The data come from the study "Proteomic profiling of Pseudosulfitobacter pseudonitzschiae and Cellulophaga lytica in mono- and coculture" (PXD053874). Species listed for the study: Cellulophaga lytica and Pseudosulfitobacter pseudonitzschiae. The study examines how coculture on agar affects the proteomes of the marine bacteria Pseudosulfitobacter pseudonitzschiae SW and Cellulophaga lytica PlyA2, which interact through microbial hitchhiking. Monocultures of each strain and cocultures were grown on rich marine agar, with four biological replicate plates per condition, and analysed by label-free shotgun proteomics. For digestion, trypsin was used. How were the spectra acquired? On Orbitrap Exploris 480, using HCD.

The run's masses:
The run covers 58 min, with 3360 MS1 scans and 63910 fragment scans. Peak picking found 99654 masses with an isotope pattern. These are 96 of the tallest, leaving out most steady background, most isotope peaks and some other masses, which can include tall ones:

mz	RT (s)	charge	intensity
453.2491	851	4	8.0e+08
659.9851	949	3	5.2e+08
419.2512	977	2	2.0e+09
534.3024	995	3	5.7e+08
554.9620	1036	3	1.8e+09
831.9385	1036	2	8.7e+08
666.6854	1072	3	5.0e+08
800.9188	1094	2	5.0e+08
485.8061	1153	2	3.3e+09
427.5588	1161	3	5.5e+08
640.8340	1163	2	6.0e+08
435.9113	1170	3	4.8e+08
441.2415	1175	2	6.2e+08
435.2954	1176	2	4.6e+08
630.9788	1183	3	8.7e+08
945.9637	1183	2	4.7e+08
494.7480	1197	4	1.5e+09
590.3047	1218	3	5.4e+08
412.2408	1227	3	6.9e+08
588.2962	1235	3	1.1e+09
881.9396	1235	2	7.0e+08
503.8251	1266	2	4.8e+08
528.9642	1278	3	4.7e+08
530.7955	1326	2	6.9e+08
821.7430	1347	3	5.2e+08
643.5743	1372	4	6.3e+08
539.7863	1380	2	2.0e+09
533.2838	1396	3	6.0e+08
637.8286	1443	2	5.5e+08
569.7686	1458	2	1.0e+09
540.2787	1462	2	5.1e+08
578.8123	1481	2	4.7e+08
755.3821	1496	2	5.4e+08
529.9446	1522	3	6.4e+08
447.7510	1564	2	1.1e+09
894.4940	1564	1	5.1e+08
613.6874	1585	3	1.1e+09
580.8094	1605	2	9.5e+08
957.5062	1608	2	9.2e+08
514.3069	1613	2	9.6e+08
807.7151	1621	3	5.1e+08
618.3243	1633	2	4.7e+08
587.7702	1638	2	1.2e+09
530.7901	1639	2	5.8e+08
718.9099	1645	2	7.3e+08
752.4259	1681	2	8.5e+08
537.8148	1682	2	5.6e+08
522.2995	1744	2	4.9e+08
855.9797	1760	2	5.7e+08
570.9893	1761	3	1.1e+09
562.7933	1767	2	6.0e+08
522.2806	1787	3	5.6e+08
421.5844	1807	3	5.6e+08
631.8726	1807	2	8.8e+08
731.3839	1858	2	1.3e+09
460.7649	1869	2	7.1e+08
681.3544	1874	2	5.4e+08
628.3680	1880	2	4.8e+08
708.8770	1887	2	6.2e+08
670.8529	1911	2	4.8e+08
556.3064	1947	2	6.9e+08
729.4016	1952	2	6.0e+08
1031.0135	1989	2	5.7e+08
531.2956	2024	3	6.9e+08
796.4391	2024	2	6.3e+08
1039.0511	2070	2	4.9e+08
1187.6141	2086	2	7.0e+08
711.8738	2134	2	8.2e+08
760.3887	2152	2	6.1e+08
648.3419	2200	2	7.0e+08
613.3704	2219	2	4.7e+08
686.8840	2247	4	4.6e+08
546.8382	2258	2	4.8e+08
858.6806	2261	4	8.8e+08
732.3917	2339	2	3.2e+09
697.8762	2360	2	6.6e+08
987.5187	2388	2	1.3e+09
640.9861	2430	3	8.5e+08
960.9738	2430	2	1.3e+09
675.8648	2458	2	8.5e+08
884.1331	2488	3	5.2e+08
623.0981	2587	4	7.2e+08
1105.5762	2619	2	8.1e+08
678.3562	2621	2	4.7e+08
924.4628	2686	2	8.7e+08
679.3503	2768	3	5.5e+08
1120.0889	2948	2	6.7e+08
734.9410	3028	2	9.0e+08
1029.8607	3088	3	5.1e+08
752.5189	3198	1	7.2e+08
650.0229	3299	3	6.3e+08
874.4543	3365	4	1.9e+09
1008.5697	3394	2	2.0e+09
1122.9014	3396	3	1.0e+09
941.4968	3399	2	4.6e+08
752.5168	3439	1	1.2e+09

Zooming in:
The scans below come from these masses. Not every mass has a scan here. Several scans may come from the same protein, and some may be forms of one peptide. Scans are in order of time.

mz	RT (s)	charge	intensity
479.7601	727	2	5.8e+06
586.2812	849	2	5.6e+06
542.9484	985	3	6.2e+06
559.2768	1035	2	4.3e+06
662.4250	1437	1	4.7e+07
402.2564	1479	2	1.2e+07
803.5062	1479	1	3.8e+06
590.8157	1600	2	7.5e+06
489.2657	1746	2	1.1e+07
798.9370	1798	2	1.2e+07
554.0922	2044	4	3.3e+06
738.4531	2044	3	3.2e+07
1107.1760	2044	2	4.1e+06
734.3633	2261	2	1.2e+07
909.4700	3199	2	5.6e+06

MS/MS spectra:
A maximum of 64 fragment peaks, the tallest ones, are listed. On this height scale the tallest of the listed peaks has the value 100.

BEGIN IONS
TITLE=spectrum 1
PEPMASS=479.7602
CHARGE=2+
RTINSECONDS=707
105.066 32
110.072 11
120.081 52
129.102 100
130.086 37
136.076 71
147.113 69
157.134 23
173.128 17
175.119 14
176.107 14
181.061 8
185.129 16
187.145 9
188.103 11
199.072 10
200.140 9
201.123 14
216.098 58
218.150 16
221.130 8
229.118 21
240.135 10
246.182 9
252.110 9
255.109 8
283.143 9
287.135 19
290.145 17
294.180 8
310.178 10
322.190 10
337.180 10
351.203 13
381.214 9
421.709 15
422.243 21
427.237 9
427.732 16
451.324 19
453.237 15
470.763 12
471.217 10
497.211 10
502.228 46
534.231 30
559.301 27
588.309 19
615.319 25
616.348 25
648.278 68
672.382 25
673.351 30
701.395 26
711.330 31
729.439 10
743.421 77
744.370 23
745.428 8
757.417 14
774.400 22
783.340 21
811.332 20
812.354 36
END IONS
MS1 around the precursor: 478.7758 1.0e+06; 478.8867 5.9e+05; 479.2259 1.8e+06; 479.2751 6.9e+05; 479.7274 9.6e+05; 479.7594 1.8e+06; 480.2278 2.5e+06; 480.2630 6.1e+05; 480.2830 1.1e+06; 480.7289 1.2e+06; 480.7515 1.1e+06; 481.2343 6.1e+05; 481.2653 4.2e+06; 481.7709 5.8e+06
Leading candidate: SQALHAGFK, 99%
Matched peaks:
110.07 → H immonium
120.08 → F immonium
129.10 → y1-H2O
130.09 → y1-NH3
147.11 → y1
188.10 → a2
199.07 → b2-NH3
216.10 → b2
287.14 → b3
294.18 → y2
322.19 → internal ALH
351.20 → y3
422.24 → y4
427.73 → y8-NH3^2
559.30 → y5
672.38 → y6
743.42 → y7

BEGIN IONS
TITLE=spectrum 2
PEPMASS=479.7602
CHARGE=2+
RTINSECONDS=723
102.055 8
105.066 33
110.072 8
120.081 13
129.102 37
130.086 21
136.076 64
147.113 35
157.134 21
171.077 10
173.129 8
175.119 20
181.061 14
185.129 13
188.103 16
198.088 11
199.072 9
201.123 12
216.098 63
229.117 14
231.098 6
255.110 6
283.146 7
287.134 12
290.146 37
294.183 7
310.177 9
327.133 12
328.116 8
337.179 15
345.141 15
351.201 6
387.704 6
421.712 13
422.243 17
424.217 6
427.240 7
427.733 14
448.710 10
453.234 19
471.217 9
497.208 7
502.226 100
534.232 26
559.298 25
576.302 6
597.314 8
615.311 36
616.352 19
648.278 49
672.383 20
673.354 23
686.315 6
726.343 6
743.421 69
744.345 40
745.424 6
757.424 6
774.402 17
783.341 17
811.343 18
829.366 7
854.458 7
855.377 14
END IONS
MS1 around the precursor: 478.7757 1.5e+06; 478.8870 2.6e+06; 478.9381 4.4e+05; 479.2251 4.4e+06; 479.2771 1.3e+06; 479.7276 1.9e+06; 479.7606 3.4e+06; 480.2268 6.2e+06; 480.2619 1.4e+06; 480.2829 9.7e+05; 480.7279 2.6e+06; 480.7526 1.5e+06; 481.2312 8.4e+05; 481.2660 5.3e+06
Same precursor as scan 1 and at about the same time. Recurring here: scan 1's b3, y1, y2, y3, y4, y5, y6 and y7.
Leading candidate: SQALHAGFK, 99%
Matched peaks:
110.07 → H immonium
120.08 → F immonium
129.10 → y1-H2O
130.09 → y1-NH3
147.11 → y1
188.10 → a2
198.09 → b2-H2O
199.07 → b2-NH3
216.10 → b2
287.13 → b3
294.18 → y2
351.20 → y3
422.24 → y4
427.73 → y8-NH3^2
559.30 → y5
672.38 → y6
743.42 → y7
854.46 → y8-NH3
Looks chimeric with: DRFDNYK [z=2] - y2 310.18, y3 424.22, b4 534.23, b5 648.28, y5 686.32, b6 811.34

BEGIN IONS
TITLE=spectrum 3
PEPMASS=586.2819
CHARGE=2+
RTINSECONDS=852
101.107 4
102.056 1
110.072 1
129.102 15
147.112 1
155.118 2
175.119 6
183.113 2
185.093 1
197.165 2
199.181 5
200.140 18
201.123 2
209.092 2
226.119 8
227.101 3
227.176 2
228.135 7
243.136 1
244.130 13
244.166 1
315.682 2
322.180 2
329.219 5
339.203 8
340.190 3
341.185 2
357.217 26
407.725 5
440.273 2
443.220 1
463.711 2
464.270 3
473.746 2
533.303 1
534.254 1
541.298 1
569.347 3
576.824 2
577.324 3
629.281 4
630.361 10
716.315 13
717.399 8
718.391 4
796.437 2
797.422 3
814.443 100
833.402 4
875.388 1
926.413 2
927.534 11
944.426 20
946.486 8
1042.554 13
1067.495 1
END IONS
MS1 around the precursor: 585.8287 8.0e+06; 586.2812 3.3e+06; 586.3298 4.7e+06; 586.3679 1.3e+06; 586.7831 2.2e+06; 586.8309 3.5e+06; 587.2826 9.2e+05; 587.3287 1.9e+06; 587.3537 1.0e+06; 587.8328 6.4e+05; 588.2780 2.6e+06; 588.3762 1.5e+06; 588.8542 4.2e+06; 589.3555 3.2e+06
Leading candidate: NIEVSGEMHR, 99%
Matched peaks:
102.06 → E immonium
110.07 → H immonium
175.12 → y1
200.14 → a2
228.14 → b2
443.22 → y3
463.71 → y8-H2O^2
629.28 → y5
716.32 → y6
926.41 → y8-H2O
944.43 → y8

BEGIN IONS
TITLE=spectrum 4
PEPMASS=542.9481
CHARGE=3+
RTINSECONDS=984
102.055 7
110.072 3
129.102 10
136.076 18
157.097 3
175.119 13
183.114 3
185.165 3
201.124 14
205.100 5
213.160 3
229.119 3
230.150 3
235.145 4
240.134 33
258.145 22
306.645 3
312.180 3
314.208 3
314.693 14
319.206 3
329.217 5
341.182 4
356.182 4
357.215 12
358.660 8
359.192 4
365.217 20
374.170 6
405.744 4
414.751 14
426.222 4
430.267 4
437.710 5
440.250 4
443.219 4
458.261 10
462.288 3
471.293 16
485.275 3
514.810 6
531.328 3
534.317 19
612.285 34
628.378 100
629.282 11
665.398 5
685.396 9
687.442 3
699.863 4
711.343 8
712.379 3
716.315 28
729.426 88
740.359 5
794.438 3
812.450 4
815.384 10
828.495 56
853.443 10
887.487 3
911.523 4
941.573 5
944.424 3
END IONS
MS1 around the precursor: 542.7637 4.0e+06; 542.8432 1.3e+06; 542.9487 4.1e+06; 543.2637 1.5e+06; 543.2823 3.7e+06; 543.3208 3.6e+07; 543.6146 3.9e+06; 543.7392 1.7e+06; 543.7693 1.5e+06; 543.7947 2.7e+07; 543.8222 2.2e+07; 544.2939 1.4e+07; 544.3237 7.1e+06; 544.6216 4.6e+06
Compared with scan 3, this peptide measures about 455.27 Da heavier. Recurring here: that scan's y1, y3, y5, y6 and y8.
Leading candidate: EVVKNIEVSGEMHR, 99%
Matched peaks:
102.06 → a1
110.07 → H immonium
175.12 → y1
201.12 → a2
229.12 → b2
312.18 → y2
358.66 → y6^2
443.22 → y3
629.28 → y5
665.40 → b6-H2O
699.86 → y12^2
716.32 → y6
794.44 → b7-H2O
812.45 → b7
815.38 → y7
911.52 → b8
944.42 → y8
Looks chimeric with: GSIVTPLKDR [z=2] - b3 258.15, b4 357.22, b5 458.26, y4 531.33, y5 628.38, y6 729.43, y7 828.50, y8 941.57

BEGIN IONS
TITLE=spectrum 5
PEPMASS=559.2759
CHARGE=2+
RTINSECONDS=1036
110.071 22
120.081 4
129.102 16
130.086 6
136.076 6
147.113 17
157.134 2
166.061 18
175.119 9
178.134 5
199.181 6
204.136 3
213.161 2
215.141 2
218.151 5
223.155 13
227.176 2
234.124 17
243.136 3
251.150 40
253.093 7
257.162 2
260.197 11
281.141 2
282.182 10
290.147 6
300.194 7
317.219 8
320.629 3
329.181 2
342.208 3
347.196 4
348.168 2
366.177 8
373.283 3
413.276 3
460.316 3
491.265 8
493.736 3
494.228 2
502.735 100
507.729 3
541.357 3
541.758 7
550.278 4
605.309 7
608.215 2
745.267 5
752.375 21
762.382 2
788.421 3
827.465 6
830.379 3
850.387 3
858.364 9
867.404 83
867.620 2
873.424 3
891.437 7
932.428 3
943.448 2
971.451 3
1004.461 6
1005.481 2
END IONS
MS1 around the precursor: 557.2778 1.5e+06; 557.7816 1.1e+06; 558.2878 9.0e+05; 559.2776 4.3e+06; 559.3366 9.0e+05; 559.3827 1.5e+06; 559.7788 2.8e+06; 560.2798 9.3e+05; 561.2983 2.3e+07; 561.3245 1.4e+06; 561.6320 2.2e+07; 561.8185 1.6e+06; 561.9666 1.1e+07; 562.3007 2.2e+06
Leading candidate: LHDFNC[+71.0371]GLK, 90%
Matched peaks:
110.07 → H immonium
120.08 → F immonium
129.10 → y1-H2O
130.09 → y1-NH3
147.11 → y1
223.16 → a2
251.15 → b2
253.09 → internal HD
260.20 → y2
300.19 → y3-NH3
317.22 → y3
348.17 → b3-H2O
366.18 → b3
491.27 → y4
502.74 → y8^2
605.31 → y5
752.38 → y6
858.36 → b7
867.40 → y7
1004.46 → y8

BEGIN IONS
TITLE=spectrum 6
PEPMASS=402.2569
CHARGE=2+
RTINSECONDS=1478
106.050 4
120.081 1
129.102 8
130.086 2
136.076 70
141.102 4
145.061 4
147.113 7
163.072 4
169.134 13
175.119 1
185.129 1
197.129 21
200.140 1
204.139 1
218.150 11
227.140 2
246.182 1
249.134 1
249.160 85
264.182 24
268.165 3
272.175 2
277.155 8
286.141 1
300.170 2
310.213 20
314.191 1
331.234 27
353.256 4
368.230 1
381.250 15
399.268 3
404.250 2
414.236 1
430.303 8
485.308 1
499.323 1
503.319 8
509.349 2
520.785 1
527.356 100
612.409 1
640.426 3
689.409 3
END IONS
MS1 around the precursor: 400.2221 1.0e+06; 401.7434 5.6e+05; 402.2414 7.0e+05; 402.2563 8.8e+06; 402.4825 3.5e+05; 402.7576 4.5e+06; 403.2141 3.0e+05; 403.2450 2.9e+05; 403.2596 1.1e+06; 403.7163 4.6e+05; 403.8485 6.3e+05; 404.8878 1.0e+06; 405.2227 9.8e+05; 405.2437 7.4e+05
Leading candidate: YIPVLAK, 98%
Matched peaks:
129.10 → y1-H2O
130.09 → y1-NH3
136.08 → Y immonium
147.11 → y1
169.13 → internal PV-CO
185.13 → internal LA
197.13 → internal PV
200.14 → y2-H2O
218.15 → y2
249.16 → a2
264.18 → y5^2
277.16 → b2
310.21 → internal IPV
331.23 → y3
381.25 → internal PVLA
430.30 → y4
527.36 → y5

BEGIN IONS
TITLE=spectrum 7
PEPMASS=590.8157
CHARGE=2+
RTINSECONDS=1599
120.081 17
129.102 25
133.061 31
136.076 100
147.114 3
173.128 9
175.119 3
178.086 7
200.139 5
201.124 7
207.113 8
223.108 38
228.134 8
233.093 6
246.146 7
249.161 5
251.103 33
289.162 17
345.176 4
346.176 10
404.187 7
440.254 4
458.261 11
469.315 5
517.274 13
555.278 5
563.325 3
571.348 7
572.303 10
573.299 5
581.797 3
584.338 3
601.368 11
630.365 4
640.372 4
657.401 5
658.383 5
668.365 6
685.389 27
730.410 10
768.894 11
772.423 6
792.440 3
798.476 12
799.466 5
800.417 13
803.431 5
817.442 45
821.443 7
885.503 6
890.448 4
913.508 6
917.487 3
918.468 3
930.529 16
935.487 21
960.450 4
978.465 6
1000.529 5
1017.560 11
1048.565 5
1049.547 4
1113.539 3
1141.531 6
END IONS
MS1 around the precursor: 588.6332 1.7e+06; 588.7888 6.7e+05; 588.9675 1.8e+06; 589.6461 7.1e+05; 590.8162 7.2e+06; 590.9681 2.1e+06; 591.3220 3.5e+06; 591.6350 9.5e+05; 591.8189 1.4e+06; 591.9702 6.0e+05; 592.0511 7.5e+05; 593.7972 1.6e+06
Leading candidate: YSISEKLNIN, 99%
Matched peaks:
133.06 → y1
136.08 → Y immonium
173.13 → internal SI-CO
201.12 → internal SI
223.11 → a2
228.13 → y2-H2O
233.09 → b2-H2O
246.15 → y2
251.10 → b2
345.18 → internal SEK
346.18 → b3-H2O
458.26 → internal ISEK
469.32 → internal KLNI
584.34 → y5-NH3
601.37 → y5
730.41 → y6
800.42 → y7-NH3
803.43 → b7-H2O
817.44 → y7
821.44 → b7
913.51 → y8-NH3
918.47 → b8-NH3
930.53 → y8
935.49 → b8
1000.53 → y9-NH3
1017.56 → y9
1048.57 → b9

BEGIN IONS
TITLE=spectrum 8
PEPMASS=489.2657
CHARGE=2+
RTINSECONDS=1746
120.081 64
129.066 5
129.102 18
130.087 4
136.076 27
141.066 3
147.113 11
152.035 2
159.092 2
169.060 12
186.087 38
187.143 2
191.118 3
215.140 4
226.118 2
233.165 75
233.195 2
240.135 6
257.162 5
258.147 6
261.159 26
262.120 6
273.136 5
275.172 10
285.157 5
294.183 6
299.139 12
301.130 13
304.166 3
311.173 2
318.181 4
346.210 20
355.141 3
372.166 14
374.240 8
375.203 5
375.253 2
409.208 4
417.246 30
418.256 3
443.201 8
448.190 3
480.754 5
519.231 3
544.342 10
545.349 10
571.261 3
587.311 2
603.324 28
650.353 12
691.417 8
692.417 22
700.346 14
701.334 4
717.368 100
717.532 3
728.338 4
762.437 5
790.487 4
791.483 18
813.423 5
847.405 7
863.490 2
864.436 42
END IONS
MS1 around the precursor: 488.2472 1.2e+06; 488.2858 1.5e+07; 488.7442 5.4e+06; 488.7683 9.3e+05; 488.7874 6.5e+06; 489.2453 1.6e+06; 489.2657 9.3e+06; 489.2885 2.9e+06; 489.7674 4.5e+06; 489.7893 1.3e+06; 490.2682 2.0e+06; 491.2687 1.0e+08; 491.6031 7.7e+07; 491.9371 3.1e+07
Leading candidate: LFNWAAQK, 99%
Matched peaks:
120.08 → F immonium
129.10 → y1-H2O
130.09 → y1-NH3
147.11 → y1
159.09 → W immonium
233.17 → a2
257.16 → y2-H2O
258.15 → y2-NH3
261.16 → b2
262.12 → internal FN
273.14 → internal NW-CO
275.17 → y2
301.13 → internal NW
346.21 → y3
372.17 → internal NWA
375.20 → b3
417.25 → y4
443.20 → internal NWAA
480.75 → precursor-NH3^2
603.32 → y5
700.35 → y6-NH3
717.37 → y6
847.41 → y7-NH3
864.44 → y7

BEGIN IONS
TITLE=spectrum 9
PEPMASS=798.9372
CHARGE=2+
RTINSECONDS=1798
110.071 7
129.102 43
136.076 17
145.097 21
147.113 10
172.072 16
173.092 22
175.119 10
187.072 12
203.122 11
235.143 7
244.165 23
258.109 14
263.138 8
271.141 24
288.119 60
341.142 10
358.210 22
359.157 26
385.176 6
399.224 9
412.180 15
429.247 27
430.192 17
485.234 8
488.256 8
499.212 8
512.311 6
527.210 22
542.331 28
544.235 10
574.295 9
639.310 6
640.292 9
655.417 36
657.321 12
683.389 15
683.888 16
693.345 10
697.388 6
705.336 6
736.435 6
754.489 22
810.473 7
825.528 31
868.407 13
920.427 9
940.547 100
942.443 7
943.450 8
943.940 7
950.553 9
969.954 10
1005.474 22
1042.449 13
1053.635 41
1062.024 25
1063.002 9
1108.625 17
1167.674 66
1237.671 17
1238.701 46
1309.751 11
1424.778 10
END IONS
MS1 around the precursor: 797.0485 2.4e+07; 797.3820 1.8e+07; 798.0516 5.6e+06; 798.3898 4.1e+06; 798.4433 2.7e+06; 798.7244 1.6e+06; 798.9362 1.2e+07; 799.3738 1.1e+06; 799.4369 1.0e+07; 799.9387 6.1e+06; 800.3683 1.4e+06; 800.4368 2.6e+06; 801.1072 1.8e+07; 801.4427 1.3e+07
Leading candidate: TADAANLDAVIIANPK, 99%
Matched peaks:
129.10 → y1-H2O
145.10 → a2
147.11 → y1
173.09 → b2
187.07 → internal AD
244.17 → y2
258.11 → internal ADA
288.12 → b3
341.14 → b4-H2O
358.21 → y3
359.16 → b4
399.22 → internal LDAV
412.18 → b5-H2O
429.25 → y4
430.19 → b5
527.21 → b6-NH3
542.33 → y5
544.24 → b6
639.31 → b7-H2O
640.29 → b7-NH3
655.42 → y6
657.32 → b7
754.49 → y7
825.53 → y8
940.55 → y9
942.44 → b10
943.45 → b10 M+1
1053.64 → y10
1167.67 → y11
1238.70 → y12
1309.75 → y13
1424.78 → y14

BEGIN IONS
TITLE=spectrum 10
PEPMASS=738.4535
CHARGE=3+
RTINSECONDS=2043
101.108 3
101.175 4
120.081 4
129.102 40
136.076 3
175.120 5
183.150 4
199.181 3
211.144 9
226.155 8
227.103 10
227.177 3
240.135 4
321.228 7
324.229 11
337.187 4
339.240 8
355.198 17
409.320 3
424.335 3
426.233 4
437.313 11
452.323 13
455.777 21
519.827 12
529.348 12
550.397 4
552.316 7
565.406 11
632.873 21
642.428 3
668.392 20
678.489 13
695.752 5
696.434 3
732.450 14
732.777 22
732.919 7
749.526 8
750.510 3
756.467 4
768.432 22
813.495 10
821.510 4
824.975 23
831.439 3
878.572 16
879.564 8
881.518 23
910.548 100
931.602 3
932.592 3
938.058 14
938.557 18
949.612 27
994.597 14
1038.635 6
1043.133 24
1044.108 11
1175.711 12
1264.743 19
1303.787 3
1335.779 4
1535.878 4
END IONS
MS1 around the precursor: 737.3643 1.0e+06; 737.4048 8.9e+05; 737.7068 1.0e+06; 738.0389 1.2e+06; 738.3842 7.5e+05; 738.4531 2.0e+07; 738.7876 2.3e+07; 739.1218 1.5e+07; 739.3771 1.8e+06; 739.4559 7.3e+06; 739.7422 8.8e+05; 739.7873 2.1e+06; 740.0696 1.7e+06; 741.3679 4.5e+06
Leading candidate: KPLILIAEAPEKPGNIGALLR, 99%
Matched peaks:
101.11 → a1
175.12 → y1
183.15 → internal PL-CO
199.18 → internal LI-CO
211.14 → internal PL
226.16 → b2
227.10 → internal PE
227.18 → internal LI
321.23 → b3-H2O
324.23 → internal PLI
337.19 → internal PEK-H2O
339.24 → b3
355.20 → internal PEK
426.23 → internal APEK
437.31 → internal PLIL
452.32 → b4
455.78 → y9^2
519.83 → y10^2
529.35 → y5
550.40 → internal PLILI
565.41 → b5
632.87 → y12^2
642.43 → y6
668.39 → y13^2
678.49 → b6
695.75 → y20^3
732.45 → precursor-H2O^3
732.78 → precursor-NH3^3
732.92 → y14^2
749.53 → b7
756.47 → y7
768.43 → y15^2
813.50 → y8
824.98 → y16^2
878.57 → b8
881.52 → y17^2
910.55 → y9
931.60 → b9-H2O
932.59 → b9-NH3
938.06 → y18^2
938.56 → y18^2 M+1
949.61 → b9
994.60 → y19^2
1038.64 → y10
1043.13 → y20^2
1175.71 → b11
1264.74 → y12
1303.79 → b12
1335.78 → y13

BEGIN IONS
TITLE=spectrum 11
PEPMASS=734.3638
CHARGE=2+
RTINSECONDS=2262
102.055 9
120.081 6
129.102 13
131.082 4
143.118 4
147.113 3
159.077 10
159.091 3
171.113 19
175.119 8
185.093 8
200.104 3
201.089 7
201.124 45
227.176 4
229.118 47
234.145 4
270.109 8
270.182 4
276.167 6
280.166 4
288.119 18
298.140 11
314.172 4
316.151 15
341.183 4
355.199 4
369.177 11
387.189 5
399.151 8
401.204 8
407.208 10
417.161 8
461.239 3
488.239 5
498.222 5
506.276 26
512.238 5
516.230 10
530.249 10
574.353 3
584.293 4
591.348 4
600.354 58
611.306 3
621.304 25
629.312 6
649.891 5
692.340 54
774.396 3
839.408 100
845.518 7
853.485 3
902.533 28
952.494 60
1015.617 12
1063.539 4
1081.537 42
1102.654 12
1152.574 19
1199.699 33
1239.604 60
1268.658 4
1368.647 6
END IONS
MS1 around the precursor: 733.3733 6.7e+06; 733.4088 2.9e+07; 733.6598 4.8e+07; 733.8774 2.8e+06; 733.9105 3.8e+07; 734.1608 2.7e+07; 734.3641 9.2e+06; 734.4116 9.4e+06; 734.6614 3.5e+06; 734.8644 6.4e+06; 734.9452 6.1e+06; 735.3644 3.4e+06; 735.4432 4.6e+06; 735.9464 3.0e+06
Leading candidate: not identified
Some peaks fit a peptide that may have been co-isolated: VAVPSIGGTINILSK [z=2] - y1 147.11, b2 171.11, y2 234.15, b3 270.18, y5 574.35, y9 902.53, y10 1015.62, y11 1102.65, y12 1199.70

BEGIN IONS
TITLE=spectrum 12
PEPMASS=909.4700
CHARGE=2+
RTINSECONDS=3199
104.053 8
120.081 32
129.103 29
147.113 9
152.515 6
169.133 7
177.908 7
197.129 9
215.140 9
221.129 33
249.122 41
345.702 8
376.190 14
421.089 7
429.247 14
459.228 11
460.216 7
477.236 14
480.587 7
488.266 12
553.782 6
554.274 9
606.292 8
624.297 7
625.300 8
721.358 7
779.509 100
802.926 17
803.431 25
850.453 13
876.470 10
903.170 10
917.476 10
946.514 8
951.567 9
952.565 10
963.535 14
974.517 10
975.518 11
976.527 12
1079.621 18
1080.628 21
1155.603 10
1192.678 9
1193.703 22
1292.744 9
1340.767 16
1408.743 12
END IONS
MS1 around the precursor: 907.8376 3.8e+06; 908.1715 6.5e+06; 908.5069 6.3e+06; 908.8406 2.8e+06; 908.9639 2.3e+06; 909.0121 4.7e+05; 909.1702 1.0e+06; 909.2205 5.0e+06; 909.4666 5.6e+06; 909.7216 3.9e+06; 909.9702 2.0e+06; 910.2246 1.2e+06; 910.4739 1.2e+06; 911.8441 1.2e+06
Leading candidate: none found

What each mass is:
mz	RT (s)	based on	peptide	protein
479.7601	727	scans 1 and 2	SQALHAGFK	Glycosyl transferase family 2 (F0RIN5)
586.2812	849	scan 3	NIEVSGEMHR	Glycosyl transferase family 2 (F0RIN5)
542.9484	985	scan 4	EVVKNIEVSGEMHR	Glycosyl transferase family 2 (F0RIN5)
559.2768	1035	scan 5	LHDFNC[+71.0371]GLK	Glycosyl transferase family 2 (F0RIN5)
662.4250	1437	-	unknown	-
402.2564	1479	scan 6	YIPVLAK	Glycosyl transferase family 2 (F0RIN5)
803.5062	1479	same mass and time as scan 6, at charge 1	YIPVLAK	Glycosyl transferase family 2 (F0RIN5)
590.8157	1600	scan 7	YSISEKLNIN	Glycosyl transferase family 2 (F0RIN5)
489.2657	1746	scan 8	LFNWAAQK	Glycosyl transferase family 2 (F0RIN5)
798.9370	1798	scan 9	TADAANLDAVIIANPK	tRNA/rRNA methyltransferase (SpoU) (F0RH72)
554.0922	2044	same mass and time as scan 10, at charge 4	KPLILIAEAPEKPGNIGALLR	tRNA/rRNA methyltransferase (SpoU) (F0RH72)
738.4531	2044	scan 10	KPLILIAEAPEKPGNIGALLR	tRNA/rRNA methyltransferase (SpoU) (F0RH72)
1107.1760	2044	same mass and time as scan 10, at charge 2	KPLILIAEAPEKPGNIGALLR	tRNA/rRNA methyltransferase (SpoU) (F0RH72)
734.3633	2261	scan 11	unknown	-
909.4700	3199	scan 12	unknown	-

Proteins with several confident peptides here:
- Scans 1, 2, 3, 4, 5, 6, 7 and 8: 7 peptides of Glycosyl transferase family 2 (Celly_2562, F0RIN5). These scans cover residues 73-81, 137-144, 150-158, 163-183 and 307-316 of its 316 residues.
- Scans 9 and 10: 2 peptides of tRNA/rRNA methyltransferase (SpoU) (Celly_0275, F0RH72). These scans cover residues 133-169 of its 281 residues.